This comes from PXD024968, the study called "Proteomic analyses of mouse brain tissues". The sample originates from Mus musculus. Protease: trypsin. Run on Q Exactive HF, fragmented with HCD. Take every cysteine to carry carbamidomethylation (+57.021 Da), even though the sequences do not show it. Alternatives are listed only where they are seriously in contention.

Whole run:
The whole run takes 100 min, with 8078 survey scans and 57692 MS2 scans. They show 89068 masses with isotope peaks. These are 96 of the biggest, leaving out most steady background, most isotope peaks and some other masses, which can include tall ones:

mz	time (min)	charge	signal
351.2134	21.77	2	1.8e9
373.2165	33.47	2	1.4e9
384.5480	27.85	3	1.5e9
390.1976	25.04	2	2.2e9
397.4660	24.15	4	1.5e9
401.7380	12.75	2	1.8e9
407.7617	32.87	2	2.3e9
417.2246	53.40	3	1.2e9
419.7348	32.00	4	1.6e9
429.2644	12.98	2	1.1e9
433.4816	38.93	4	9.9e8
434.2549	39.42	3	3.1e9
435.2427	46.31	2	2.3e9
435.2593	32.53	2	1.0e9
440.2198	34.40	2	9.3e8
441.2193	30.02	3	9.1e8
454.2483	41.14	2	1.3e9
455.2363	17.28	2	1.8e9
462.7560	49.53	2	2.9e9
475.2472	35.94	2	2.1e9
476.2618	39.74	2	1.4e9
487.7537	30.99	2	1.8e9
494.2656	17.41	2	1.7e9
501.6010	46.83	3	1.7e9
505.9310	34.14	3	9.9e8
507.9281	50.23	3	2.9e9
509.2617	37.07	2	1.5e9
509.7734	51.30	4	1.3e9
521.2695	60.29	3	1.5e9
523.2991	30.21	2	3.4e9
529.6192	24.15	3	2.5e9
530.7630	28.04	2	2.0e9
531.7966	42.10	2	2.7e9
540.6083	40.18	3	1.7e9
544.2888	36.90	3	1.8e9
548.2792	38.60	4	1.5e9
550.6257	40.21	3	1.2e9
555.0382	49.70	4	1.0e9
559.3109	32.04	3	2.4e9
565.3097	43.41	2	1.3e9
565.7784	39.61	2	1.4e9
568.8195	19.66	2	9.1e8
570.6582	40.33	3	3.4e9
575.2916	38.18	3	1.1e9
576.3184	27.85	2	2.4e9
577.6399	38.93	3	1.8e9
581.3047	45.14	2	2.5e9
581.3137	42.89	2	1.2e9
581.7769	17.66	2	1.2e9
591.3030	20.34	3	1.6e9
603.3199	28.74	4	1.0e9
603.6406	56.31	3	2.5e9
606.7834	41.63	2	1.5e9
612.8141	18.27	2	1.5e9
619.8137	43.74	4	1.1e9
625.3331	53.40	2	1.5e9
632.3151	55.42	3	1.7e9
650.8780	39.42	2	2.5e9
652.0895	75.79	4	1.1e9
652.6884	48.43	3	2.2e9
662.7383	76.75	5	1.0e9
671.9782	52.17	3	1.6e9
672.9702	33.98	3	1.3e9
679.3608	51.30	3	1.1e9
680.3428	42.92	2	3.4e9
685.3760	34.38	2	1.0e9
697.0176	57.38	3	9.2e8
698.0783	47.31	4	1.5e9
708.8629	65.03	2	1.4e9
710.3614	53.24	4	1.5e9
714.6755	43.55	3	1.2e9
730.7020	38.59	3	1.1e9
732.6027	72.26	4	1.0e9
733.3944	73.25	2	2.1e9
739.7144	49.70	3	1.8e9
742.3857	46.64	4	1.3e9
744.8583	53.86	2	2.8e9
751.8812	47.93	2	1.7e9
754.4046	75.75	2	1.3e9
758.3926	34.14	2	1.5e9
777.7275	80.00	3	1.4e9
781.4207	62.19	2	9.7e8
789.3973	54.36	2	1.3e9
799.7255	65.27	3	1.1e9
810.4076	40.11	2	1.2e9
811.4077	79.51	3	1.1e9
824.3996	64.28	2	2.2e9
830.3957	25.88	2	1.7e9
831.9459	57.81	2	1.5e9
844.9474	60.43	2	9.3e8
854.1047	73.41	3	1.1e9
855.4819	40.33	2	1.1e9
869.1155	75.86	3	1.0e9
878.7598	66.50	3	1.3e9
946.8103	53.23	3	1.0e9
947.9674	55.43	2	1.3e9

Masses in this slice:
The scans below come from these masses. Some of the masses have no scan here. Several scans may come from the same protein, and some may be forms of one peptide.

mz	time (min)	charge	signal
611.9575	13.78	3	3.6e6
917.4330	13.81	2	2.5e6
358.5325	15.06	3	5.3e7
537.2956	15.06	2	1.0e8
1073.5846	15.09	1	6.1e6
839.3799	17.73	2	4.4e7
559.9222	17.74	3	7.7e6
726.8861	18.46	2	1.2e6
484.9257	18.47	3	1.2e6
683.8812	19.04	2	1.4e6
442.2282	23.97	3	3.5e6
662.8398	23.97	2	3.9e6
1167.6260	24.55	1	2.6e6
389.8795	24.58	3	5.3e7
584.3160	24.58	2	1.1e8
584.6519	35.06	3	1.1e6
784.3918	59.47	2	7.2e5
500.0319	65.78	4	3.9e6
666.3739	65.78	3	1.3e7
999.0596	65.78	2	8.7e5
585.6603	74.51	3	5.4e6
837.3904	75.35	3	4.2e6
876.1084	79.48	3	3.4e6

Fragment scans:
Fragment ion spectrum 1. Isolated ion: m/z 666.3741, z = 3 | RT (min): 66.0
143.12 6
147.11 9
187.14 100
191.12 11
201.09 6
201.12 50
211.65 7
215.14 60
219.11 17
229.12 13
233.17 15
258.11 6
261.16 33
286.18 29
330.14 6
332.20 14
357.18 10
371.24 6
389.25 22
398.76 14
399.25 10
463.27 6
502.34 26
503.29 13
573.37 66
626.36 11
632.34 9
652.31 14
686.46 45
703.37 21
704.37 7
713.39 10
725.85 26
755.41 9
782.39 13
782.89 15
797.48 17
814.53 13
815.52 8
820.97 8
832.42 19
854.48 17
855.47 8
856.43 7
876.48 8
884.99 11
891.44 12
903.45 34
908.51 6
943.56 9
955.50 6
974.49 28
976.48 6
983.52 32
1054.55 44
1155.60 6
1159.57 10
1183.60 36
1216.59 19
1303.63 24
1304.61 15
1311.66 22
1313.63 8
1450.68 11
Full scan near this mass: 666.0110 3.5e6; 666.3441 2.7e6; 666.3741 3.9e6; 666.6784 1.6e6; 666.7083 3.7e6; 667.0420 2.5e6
Labelled peaks:
m/z 147.11: y1 +K
m/z 261.16: y3 +GG
m/z 389.25: y4 +K
m/z 502.34: y5 +L
m/z 573.37: y6 +A
m/z 686.46: y7 +L
m/z 814.53: y8 +Q
m/z 943.56: y9 +E
m/z 820.97: y15^2+
m/z 884.99: y16^2+ +Q
m/z 229.12: b2 +DL
m/z 357.18: b3 +Q
m/z 626.36: b5 +LR
m/z 854.48: b7 +LD
m/z 983.52: b8 +E
m/z 1054.55: b9 +A
m/z 1183.60: b10 +E
m/z 1311.66: b11 +Q
m/z 371.24: y4-H2O
m/z 797.48: y8-NH3
m/z 399.25: y8-NH3^2+
m/z 463.27: y9-H2O^2+
m/z 876.48: y16-NH3^2+
m/z 704.37: b12-NH3^2+
m/z 201.12: a2
m/z 1155.60: a10
m/z 201.09: EA internal
m/z 258.11: EQ internal
Ranking: {"DLQLRLDEAEQLALKGGK": 0.99}
Source protein: Myosin-2 (Myh2, G3UW82)

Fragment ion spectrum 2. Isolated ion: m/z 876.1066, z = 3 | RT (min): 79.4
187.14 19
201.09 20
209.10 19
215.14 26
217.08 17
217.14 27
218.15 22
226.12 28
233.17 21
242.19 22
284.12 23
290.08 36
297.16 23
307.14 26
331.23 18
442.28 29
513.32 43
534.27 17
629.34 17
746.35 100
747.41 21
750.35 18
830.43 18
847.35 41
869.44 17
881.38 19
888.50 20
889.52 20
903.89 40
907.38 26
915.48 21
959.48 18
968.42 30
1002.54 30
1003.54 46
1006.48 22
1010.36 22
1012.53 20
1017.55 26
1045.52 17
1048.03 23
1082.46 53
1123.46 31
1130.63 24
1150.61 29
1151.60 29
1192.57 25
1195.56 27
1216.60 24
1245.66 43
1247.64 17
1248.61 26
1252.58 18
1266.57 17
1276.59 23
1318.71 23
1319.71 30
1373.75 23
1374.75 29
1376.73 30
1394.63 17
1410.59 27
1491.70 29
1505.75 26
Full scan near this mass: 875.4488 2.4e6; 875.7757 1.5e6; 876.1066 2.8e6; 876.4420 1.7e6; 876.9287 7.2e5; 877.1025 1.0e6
Labelled peaks:
m/z 1012.53: y18^2+
m/z 1048.03: y19^2+ +A
m/z 290.08: b2 +CE
Ranking: {"CELQAALEEAEASLEHEEGKILR selected as M+1": 0.30, "CEIQAALEEAEASLEHEEGKILR selected as M+1": 0.30}
Source protein: Myosin-2 (Myh2, G3UW82) (or a close relative), if the peptide is right

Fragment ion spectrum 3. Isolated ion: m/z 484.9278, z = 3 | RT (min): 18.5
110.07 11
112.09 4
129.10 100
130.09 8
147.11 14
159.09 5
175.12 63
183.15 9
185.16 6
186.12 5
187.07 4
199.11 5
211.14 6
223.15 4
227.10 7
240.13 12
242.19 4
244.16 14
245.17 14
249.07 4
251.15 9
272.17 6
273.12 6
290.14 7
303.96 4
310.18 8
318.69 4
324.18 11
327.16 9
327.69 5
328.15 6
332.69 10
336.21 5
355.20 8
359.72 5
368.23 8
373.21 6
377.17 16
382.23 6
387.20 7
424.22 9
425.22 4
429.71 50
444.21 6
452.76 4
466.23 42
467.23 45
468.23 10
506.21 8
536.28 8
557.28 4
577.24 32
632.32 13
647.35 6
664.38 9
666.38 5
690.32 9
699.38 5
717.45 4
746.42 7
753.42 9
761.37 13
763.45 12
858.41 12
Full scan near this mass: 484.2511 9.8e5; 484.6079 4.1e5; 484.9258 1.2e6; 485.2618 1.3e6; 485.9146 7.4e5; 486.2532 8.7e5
Labelled peaks:
m/z 249.07: y2 +DD
m/z 377.17: y3 +K
m/z 506.21: y4 +E
m/z 577.24: y5 +A
m/z 690.32: y6 +I
m/z 664.38: b6
m/z 332.69: b6^2+
m/z 763.45: b7 +V
m/z 382.23: b7^2+
m/z 211.14: b2-NH3
m/z 647.35: b6-NH3
m/z 324.18: b6-NH3^2+
m/z 746.42: b7-NH3
m/z 110.07: immonium H
Ranking: {"KVLHGEVIAEKDD": 0.99}
Source protein: Very-long-chain (3R)-3-hydroxyacyl-CoA dehydratase 1 (Hacd1, Q9QY80)

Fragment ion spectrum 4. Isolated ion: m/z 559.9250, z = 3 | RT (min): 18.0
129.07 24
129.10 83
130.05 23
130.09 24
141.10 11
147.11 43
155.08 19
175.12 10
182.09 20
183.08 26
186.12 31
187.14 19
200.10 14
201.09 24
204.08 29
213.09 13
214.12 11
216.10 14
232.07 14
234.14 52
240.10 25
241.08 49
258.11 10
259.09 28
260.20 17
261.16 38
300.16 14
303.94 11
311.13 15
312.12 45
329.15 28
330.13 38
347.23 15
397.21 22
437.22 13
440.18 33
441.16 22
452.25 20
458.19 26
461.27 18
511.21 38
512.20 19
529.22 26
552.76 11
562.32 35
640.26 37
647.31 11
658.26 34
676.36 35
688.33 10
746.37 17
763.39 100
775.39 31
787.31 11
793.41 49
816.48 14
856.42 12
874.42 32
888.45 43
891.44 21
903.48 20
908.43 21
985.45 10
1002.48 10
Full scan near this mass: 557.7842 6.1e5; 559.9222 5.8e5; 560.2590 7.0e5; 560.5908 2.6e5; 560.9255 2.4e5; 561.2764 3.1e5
Labelled peaks:
m/z 147.11: y1 +K
m/z 234.14: y2 +S
m/z 347.23: y3 +L
m/z 461.27: y4 +N
m/z 562.32: y5 +T
m/z 676.36: y6 +N
m/z 763.39: y7 +S
m/z 891.44: y8 +Q
m/z 200.10: b2 +QA
m/z 329.15: b3 +E
m/z 458.19: b4 +E
m/z 529.22: b5 +A
m/z 658.26: b6 +E
m/z 787.31: b7 +E
m/z 129.10: y1-H2O
m/z 130.09: y1-NH3
m/z 746.37: y7-NH3
m/z 874.42: y8-NH3
m/z 437.22: y8-H2O^2+
m/z 1002.48: y9-H2O
m/z 182.09: b2-H2O
m/z 183.08: b2-NH3
m/z 311.13: b3-H2O
m/z 312.12: b3-NH3
m/z 440.18: b4-H2O
m/z 441.16: b4-NH3
m/z 511.21: b5-H2O
m/z 640.26: b6-H2O
m/z 201.09: AE internal
m/z 216.10: QS internal
m/z 240.10: EQ-H2O internal
m/z 241.08: EE-H2O internal
m/z 258.11: EQ internal
m/z 259.09: EE internal
m/z 330.13: AEE internal
Ranking: {"QAEEAEEQSNTNLSK": 0.99}
Source protein: Myosin-2 (Myh2, G3UW82)

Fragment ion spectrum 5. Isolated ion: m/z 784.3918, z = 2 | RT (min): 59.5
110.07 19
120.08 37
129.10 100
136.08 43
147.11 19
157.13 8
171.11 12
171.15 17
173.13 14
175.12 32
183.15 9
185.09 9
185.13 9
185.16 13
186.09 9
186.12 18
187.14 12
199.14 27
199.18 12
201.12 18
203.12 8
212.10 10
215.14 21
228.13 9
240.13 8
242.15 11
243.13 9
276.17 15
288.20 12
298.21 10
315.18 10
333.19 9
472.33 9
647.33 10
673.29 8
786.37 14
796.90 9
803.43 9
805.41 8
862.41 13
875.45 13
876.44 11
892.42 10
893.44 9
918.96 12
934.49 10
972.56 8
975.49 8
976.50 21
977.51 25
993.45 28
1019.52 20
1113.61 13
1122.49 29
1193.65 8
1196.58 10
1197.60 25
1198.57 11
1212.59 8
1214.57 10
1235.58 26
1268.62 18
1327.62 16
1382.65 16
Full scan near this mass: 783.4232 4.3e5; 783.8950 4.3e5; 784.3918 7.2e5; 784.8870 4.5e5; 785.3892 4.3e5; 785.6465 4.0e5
Labelled peaks:
m/z 175.12: y1 +R
m/z 472.33: y4 +LLA
m/z 862.41: y7 +CDD
m/z 993.45: y8 +M
m/z 1122.49: y9 +E
m/z 1235.58: y10 +L
m/z 1382.65: y11 +F
m/z 186.12: b2 +GK
m/z 333.19: b3 +F
m/z 315.18: b3-H2O
m/z 298.21: LLA internal
m/z 120.08: immonium F
Ranking: {"GKFLEMCDDLLAR": 0.90}
Source protein: Heat shock 70 kDa protein 4 (Hspa4, Q61316)

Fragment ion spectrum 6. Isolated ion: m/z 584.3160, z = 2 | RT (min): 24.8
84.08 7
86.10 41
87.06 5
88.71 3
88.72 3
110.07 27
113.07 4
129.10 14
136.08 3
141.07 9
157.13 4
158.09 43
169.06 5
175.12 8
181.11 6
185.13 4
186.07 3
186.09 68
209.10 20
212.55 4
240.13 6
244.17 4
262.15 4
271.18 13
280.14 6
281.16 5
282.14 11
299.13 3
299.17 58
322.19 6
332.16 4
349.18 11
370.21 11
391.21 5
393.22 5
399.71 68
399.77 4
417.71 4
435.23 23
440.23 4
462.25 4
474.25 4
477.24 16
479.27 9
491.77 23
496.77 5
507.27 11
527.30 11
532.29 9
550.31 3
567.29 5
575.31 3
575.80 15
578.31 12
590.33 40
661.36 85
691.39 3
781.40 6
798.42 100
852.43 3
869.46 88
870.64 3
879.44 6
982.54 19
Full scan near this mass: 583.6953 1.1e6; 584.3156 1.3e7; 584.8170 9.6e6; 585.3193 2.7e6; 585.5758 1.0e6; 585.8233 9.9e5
Labelled peaks:
m/z 175.12: y1 +R
m/z 262.15: y2 +S
m/z 349.18: y3 +S
m/z 477.24: y4 +Q
m/z 590.33: y5 +L
m/z 661.36: y6 +A
m/z 798.42: y7 +H
m/z 399.71: y7^2+
m/z 869.46: y8 +A
m/z 435.23: y8^2+
m/z 982.54: y9 +L
m/z 491.77: y9^2+
m/z 527.30: y10^2+ +A
m/z 186.09: b2 +NA
m/z 299.17: b3 +L
m/z 370.21: b4 +A
m/z 507.27: b5 +H
m/z 578.31: b6 +A
m/z 691.39: b7 +L
m/z 332.16: y3-NH3
m/z 781.40: y7-NH3
m/z 852.43: y8-NH3
m/z 169.06: b2-NH3
m/z 281.16: b3-H2O
m/z 282.14: b3-NH3
m/z 87.06: a1
m/z 158.09: a2
m/z 271.18: a3
m/z 479.27: a5
m/z 550.31: a6
m/z 575.31: parent-H2O^2+
m/z 575.80: parent-NH3^2+
m/z 157.13: AL-CO internal
m/z 181.11: AH-CO internal
m/z 185.13: AL internal
m/z 209.10: AH internal
m/z 280.14: AHA internal
m/z 322.19: LAH internal
m/z 393.22: ALAH internal
m/z 86.10: immonium L/I
m/z 110.07: immonium H
Ranking: {"NALAHALQSSR": 0.99}
Source protein: Myosin-2 (Myh2, G3UW82) (or a close relative)

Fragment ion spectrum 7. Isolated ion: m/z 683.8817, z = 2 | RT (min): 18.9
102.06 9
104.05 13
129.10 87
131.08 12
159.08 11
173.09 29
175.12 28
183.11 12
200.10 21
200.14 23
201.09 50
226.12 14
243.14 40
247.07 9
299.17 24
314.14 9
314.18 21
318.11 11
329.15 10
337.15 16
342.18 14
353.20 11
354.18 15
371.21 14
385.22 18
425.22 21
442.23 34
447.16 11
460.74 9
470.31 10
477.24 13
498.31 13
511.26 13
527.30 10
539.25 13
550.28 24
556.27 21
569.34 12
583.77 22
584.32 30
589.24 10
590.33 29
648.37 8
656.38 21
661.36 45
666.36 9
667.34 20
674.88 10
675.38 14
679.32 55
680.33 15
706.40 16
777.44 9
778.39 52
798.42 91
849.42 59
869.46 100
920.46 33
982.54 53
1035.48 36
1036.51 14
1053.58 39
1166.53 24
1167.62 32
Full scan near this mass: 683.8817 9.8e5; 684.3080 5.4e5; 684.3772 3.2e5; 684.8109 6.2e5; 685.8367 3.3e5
Against scan 6, this peptide measures about 199.13 Da heavier. Recurring here: that scan's y1, y4, y5, y6, y7, y8, y9 and y10^2+. Shifted by that mass: scan 6's b2 to 385.22 (b4 here), b3 to 498.31 (b5 here), b4 to 569.34 (b6 here), b5 to 706.40 (b7 here), b6 to 777.44 (b8 here).
Labelled peaks:
m/z 175.12: y1 +R
m/z 477.24: y4 +QSS
m/z 590.33: y5 +L
m/z 661.36: y6 +A
m/z 798.42: y7 +H
m/z 869.46: y8 +A
m/z 982.54: y9 +L
m/z 1053.58: y10 +A
m/z 527.30: y10^2+
m/z 1167.62: y11 +N
m/z 584.32: y11^2+
m/z 648.37: y12^2+ +K
m/z 200.14: b2 +AK
m/z 314.18: b3 +N
m/z 385.22: b4 +A
m/z 498.31: b5 +L
m/z 569.34: b6 +A
m/z 706.40: b7 +H
m/z 777.44: b8 +A
m/z 183.11: b2-NH3
m/z 470.31: a5
m/z 674.88: parent-H2O^2+
m/z 675.38: parent-NH3^2+
m/z 299.17: NAL internal
Ranking: {"AKNALAHALQSSR": 0.99}
Source protein: Myosin-2 (Myh2, G3UW82) (or a close relative)
Likely co-fragmented peptide: AEMDAAVESCKR/2 at m/z 683.81, with b2 201.09, b4 447.16, y4 550.28, y5 679.32, y6 778.39, y7 849.42, y8 920.46, y9 1035.48, y10 1166.53

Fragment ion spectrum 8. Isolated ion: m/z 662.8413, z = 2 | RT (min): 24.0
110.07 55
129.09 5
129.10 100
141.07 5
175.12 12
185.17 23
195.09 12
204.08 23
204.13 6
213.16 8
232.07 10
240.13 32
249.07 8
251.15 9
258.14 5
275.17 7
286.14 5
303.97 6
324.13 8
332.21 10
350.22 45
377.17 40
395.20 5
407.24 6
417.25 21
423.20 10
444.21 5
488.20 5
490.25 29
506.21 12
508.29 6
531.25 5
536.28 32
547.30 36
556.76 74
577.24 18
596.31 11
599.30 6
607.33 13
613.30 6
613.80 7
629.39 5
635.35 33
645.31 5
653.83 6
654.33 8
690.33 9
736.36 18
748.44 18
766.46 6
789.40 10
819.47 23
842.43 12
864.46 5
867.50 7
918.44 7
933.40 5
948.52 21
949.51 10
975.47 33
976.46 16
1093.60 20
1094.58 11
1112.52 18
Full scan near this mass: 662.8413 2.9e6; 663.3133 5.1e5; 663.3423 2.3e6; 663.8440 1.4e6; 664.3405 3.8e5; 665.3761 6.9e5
Compared with scan 3, this peptide measures about 128.09 Da lighter. The peaks in common include scan 3's y2, y3, y4, y5 and y6. Moved by the same mass: scan 3's b6 to 536.28 (b5 here), b7 to 635.35 (b6 here).
Labelled peaks:
m/z 249.07: y2 +DD
m/z 377.17: y3 +K
m/z 506.21: y4 +E
m/z 577.24: y5 +A
m/z 690.33: y6 +I
m/z 789.40: y7 +V
m/z 395.20: y7^2+
m/z 918.44: y8 +E
m/z 975.47: y9 +G
m/z 1112.52: y10 +H
m/z 556.76: y10^2+
m/z 613.30: y11^2+ +L
m/z 213.16: b2 +VL
m/z 350.22: b3 +H
m/z 407.24: b4 +G
m/z 536.28: b5 +E
m/z 635.35: b6 +V
m/z 748.44: b7 +I
m/z 819.47: b8 +A
m/z 948.52: b9 +E
m/z 596.31: b11^2+ +KD
m/z 488.20: y4-H2O
m/z 332.21: b3-H2O
m/z 185.17: a2
m/z 508.29: a5
m/z 653.83: parent-H2O^2+
m/z 654.33: parent-NH3^2+
m/z 195.09: HG internal
m/z 240.13: EK-H2O internal
m/z 251.15: LH internal
m/z 258.14: EK internal
m/z 286.14: GEV internal
m/z 324.13: HGE internal
m/z 423.20: HGEV internal
m/z 444.21: AEKD internal
m/z 110.07: immonium H
m/z 613.80: y11^2+ isotope
Ranking: {"VLHGEVIAEKDD": 0.99}
Source protein: Very-long-chain (3R)-3-hydroxyacyl-CoA dehydratase 1 (Hacd1, Q9QY80)
Likely co-fragmented peptide: CAPETHLIQAGK/2 at m/z 662.84, with y2 204.13, b2 232.07, y3 275.17, y7 766.46, y8 867.50, y10 1093.60

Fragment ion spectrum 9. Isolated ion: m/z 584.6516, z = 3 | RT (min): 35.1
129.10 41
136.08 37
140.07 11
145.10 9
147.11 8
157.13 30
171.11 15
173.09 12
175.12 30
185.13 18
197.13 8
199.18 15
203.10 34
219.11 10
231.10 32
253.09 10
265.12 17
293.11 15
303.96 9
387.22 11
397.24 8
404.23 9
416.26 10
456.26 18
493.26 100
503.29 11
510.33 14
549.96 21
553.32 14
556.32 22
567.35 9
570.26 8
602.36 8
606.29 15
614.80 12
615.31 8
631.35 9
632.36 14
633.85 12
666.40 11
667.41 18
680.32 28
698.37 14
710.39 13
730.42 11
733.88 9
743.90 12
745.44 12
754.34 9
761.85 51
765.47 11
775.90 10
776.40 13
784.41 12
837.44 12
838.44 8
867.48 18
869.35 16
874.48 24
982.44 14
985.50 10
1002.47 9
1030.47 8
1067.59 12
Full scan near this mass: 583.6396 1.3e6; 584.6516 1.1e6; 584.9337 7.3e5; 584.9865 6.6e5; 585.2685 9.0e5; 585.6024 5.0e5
Labelled peaks:
m/z 175.12: y1 +R
m/z 602.36: y5
m/z 730.42: y6 +Q
m/z 867.48: y7 +H
m/z 1067.59: y9 +SL
m/z 633.85: y11^2+ +AQ
m/z 698.37: y12^2+ +E
m/z 733.88: y13^2+ +A
m/z 784.41: y14^2+ +T
m/z 185.13: b2 +LA
m/z 775.90: y14-NH3^2+
m/z 157.13: a2
m/z 776.40: y14-NH3^2+ isotope
Ranking: {"LATAEAQSLHQQVLSR": 0.99}
Source protein: Xin actin-binding repeat-containing protein 1 (Xirp1, O70373)

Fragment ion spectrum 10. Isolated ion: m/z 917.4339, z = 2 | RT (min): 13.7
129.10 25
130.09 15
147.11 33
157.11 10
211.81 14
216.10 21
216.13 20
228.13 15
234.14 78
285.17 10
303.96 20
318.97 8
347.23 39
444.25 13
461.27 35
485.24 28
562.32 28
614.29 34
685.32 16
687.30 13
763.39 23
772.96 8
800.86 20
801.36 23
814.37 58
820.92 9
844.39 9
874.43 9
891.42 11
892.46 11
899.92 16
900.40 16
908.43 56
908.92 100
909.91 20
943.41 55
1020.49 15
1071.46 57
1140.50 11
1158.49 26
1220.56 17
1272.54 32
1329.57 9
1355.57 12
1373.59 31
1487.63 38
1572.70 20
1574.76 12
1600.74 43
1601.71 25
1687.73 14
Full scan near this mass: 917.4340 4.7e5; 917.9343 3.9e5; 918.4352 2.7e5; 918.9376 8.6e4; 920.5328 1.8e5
Relative to scan 4, this peptide measures about 156.10 Da heavier. Recurring here: scan 4's y1, y2, y3, y4, y5 and y7. Moved by the same mass: scan 4's b3 to 485.24 (b4 here), b4 to 614.29 (b5 here), b5 to 685.32 (b6 here), b6 to 814.37 (b7 here), b7 to 943.41 (b8 here).
Labelled peaks:
m/z 147.11: y1 +K
m/z 234.14: y2 +S
m/z 347.23: y3 +L
m/z 461.27: y4 +N
m/z 562.32: y5 +T
m/z 763.39: y7 +SN
m/z 1020.49: y9 +EQ
m/z 1220.56: y11 +AE
m/z 285.17: b2 +RQ
m/z 485.24: b4 +AE
m/z 614.29: b5 +E
m/z 685.32: b6 +A
m/z 814.37: b7 +E
m/z 943.41: b8 +E
m/z 1071.46: b9 +Q
m/z 1158.49: b10 +S
m/z 1272.54: b11 +N
m/z 1373.59: b12 +T
m/z 687.30: b12^2+
m/z 1487.63: b13 +N
m/z 1600.74: b14 +L
m/z 800.86: b14^2+
m/z 1687.73: b15 +S
m/z 844.39: b15^2+
m/z 129.10: y1-H2O
m/z 130.09: y1-NH3
m/z 216.13: y2-H2O
m/z 444.25: y4-NH3
m/z 874.43: y8-NH3
m/z 1140.50: b10-H2O
m/z 1355.57: b12-H2O
m/z 908.43: parent-H2O^2+
m/z 908.92: parent-NH3^2+
m/z 216.10: QS internal
m/z 228.13: NL internal
m/z 801.36: b14^2+ isotope
Ranking: {"RQAEEAEEQSNTNLSK": 0.99}
Source protein: Myosin-2 (Myh2, G3UW82)

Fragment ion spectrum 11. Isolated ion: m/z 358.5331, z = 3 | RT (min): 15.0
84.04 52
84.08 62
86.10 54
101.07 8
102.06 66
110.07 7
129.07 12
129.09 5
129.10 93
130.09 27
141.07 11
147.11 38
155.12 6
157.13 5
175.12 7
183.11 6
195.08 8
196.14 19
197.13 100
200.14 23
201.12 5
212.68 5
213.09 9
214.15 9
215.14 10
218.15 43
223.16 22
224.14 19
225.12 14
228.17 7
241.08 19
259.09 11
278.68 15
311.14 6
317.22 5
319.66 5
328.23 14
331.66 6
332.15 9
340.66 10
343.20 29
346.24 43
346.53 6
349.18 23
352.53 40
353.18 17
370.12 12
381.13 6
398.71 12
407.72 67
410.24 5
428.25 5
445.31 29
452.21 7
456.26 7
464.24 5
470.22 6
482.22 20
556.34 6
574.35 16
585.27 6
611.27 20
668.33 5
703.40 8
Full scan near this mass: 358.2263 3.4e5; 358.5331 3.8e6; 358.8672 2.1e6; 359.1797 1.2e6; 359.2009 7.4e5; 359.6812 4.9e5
Labelled peaks:
m/z 147.11: y1 +K
m/z 218.15: y2 +A
m/z 346.24: y3 +K
m/z 445.31: y4 +V
m/z 223.16: y4^2+
m/z 574.35: y5 +E
m/z 703.40: y6 +E
m/z 464.24: b8^2+
m/z 129.10: y1-H2O
m/z 130.09: y1-NH3
m/z 200.14: y2-H2O
m/z 201.12: y2-NH3
m/z 328.23: y3-H2O
m/z 556.34: y5-H2O
m/z 278.68: y5-H2O^2+
m/z 407.72: y7-H2O^2+
m/z 224.14: b2-H2O
m/z 225.12: b2-NH3
m/z 353.18: b3-H2O
m/z 482.22: b4-H2O
m/z 611.27: b5-H2O
m/z 101.07: a1
m/z 214.15: a2
m/z 343.20: a3
m/z 352.53: parent-H2O^3+
m/z 228.17: VK internal
m/z 241.08: EE-H2O internal
m/z 259.09: EE internal
m/z 428.25: EVKA internal
m/z 84.04: immonium E-H2O
m/z 84.08: immonium K-NH3
m/z 86.10: immonium L/I
m/z 102.06: immonium E
Ranking: {"QLEEEVKAK": 0.99}
Source protein: Myosin-2 (Myh2, G3UW82) (or a close relative)

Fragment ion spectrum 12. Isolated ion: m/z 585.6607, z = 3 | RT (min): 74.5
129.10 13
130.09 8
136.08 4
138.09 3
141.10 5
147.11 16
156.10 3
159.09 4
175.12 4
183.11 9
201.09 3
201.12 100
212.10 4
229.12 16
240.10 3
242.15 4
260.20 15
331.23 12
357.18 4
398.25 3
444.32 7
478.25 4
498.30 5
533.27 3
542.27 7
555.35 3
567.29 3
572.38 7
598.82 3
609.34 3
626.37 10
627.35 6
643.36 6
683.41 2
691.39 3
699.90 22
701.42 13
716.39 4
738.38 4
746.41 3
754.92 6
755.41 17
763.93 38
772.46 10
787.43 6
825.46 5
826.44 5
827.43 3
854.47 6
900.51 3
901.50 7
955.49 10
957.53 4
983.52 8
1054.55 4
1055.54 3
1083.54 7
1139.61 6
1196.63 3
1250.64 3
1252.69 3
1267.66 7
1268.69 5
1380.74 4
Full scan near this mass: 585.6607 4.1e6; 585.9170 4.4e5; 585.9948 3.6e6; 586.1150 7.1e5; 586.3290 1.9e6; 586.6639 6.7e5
Compared with scan 1, this peptide measures about 242.14 Da lighter. Recurring here: scan 1's b2, b3, b5, b7, b8, b9 and y1. Moved by the same mass: that scan's y5 to 260.20 (y2 here), y6 to 331.23 (y3 here), y7 to 444.32 (y4 here), y8 to 572.38 (y5 here), y9 to 701.42 (y6 here).
Labelled peaks:
m/z 147.11: y1 +K
m/z 260.20: y2 +L
m/z 331.23: y3 +A
m/z 444.32: y4 +L
m/z 572.38: y5 +Q
m/z 701.42: y6 +E
m/z 772.46: y7 +A
m/z 901.50: y8 +E
m/z 643.36: y11^2+ +RLD
m/z 699.90: y12^2+ +L
m/z 763.93: y13^2+ +Q
m/z 229.12: b2 +DL
m/z 357.18: b3 +Q
m/z 626.37: b5 +LR
m/z 854.47: b7 +LD
m/z 983.52: b8 +E
m/z 1054.55: b9 +A
m/z 129.10: y1-H2O
m/z 130.09: y1-NH3
m/z 555.35: y5-NH3
m/z 683.41: y6-H2O
m/z 1268.69: y11-NH3
m/z 691.39: y12-NH3^2+
m/z 754.92: y13-H2O^2+
m/z 755.41: y13-NH3^2+
m/z 609.34: b5-NH3
m/z 201.12: a2
m/z 201.09: EA internal
m/z 242.15: LQ internal
m/z 398.25: QLR internal
m/z 498.30: LRLD internal
Ranking: {"DLQLRLDEAEQLALK": 0.99}
Source protein: Myosin-2 (Myh2, G3UW82)

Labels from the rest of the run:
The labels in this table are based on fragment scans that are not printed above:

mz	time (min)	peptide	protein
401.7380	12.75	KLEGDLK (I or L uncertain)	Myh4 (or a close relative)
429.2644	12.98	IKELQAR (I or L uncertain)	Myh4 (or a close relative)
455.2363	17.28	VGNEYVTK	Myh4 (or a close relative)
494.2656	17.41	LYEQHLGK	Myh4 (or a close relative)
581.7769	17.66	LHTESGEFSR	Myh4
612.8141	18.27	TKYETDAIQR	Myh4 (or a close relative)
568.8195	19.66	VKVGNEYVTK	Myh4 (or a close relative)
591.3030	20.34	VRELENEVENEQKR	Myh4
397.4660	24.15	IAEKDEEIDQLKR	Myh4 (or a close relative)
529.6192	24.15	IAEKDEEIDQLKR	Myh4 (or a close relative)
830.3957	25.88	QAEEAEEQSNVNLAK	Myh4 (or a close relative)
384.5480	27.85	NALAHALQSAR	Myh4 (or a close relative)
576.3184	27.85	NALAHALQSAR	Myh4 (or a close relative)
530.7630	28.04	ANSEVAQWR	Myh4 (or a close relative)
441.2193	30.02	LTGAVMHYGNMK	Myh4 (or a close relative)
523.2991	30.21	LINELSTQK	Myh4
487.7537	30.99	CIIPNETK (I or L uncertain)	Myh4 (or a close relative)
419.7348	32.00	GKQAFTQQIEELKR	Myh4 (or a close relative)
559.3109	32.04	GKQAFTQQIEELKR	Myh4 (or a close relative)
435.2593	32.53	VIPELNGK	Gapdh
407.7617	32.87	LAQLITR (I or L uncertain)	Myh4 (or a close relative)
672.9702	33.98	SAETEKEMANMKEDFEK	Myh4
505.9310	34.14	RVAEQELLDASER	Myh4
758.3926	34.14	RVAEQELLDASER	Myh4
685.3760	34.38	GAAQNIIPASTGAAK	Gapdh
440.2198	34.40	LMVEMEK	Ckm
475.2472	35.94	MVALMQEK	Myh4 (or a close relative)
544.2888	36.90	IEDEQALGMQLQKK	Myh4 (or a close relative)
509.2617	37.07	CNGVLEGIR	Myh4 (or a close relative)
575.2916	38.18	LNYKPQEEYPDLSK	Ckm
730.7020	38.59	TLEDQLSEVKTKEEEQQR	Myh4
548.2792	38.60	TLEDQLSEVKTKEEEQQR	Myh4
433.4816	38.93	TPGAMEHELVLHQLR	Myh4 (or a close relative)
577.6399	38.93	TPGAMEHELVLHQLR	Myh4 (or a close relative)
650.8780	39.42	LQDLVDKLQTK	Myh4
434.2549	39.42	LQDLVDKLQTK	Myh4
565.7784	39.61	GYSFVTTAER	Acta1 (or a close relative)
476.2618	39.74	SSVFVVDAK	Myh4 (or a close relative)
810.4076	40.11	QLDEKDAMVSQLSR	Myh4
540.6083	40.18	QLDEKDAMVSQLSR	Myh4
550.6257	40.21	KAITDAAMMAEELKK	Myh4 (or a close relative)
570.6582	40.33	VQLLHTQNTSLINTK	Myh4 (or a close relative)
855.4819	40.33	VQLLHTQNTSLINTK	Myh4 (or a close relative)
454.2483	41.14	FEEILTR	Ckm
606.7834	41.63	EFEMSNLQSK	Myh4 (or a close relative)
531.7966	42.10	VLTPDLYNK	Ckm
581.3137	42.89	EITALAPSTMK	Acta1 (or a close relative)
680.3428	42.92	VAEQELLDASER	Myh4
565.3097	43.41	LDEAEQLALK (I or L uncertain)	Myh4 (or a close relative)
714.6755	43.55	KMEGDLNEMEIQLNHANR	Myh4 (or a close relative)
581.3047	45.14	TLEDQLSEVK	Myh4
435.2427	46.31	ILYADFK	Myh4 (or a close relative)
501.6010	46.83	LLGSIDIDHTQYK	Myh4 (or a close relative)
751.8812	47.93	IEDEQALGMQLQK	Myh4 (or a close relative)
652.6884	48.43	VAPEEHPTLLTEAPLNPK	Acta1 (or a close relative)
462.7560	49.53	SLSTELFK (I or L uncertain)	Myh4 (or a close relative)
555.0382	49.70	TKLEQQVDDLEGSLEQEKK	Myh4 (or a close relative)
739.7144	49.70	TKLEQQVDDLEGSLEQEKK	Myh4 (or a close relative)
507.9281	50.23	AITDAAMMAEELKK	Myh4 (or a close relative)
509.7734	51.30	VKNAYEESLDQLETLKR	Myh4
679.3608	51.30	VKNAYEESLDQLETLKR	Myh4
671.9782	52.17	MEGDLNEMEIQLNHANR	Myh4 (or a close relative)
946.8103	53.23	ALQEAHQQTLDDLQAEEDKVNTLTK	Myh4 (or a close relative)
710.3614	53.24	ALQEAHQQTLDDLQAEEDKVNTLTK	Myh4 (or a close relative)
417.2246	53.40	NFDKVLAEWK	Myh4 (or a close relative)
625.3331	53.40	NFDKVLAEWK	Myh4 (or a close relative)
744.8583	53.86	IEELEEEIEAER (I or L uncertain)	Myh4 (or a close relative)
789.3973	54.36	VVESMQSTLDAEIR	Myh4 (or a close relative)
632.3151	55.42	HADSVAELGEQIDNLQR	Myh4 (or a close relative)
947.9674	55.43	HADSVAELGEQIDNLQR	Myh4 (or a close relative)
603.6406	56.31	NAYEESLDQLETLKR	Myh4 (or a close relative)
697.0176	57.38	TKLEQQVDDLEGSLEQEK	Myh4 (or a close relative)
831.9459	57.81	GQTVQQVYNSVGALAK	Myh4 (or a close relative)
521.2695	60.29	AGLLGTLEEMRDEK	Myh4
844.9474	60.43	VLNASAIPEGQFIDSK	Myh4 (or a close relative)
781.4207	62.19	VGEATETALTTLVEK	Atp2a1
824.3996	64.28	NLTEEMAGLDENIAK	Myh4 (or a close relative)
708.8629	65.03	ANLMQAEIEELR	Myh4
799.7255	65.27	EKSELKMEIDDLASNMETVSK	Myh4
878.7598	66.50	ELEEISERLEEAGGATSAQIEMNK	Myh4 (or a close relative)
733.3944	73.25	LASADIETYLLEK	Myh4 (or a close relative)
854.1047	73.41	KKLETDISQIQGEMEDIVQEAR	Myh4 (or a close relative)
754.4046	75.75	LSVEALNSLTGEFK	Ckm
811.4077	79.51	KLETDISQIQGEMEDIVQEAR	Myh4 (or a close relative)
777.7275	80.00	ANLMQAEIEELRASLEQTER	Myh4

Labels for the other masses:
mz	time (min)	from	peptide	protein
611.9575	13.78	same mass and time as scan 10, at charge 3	RQAEEAEEQSNTNLSK	Myh2
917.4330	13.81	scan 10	RQAEEAEEQSNTNLSK	Myh2
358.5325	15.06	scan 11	QLEEEVKAK	Myh2 (or a close relative)
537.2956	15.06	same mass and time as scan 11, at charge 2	QLEEEVKAK	Myh2 (or a close relative)
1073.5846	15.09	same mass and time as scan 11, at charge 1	QLEEEVKAK	Myh2 (or a close relative)
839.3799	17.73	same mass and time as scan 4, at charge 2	QAEEAEEQSNTNLSK	Myh2
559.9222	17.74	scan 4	QAEEAEEQSNTNLSK	Myh2
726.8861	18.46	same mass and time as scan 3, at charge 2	KVLHGEVIAEKDD	Hacd1
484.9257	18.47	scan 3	KVLHGEVIAEKDD	Hacd1
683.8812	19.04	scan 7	AKNALAHALQSSR	Myh2 (or a close relative)
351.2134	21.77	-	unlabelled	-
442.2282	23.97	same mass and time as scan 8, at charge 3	VLHGEVIAEKDD	Hacd1
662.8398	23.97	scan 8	VLHGEVIAEKDD	Hacd1
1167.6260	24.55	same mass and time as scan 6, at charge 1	NALAHALQSSR	Myh2 (or a close relative)
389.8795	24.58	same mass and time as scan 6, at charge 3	NALAHALQSSR	Myh2 (or a close relative)
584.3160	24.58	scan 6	NALAHALQSSR	Myh2 (or a close relative)
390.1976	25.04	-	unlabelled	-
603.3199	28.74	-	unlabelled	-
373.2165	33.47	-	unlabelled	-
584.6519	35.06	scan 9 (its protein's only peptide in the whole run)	LATAEAQSLHQQVLSR	Xirp1 (rests on one peptide)
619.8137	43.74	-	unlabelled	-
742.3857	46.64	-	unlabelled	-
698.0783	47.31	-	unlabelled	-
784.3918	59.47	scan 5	GKFLEMCDDLLAR	Hspa4
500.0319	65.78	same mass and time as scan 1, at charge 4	DLQLRLDEAEQLALKGGK	Myh2
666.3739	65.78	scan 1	DLQLRLDEAEQLALKGGK	Myh2
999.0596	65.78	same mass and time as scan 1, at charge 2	DLQLRLDEAEQLALKGGK	Myh2
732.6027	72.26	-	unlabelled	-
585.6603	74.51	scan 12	DLQLRLDEAEQLALK	Myh2
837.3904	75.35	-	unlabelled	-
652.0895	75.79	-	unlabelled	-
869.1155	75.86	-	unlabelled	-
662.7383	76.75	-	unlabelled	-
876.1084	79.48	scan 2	CELQAALEEAEASLEHEEGKILR selected as M+1 (only a guess)	Myh2 (or a close relative), if the peptide is right

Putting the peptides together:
- Scans 1, 4, 6, 7, 10, 11 and 12: 7 peptides of Myosin-2 (Myh2, G3UW82). These scans cover residues 1325-1344, 1799-1816 and 1887-1902 of its 1942 residues. 3 of the peptides could also come from a close relative. Scan 2 may belong here too.
- Scans 3 and 8: 2 peptides of Very-long-chain (3R)-3-hydroxyacyl-CoA dehydratase 1 (Hacd1, Q9QY80). These scans cover residues 269-281 of its 281 residues.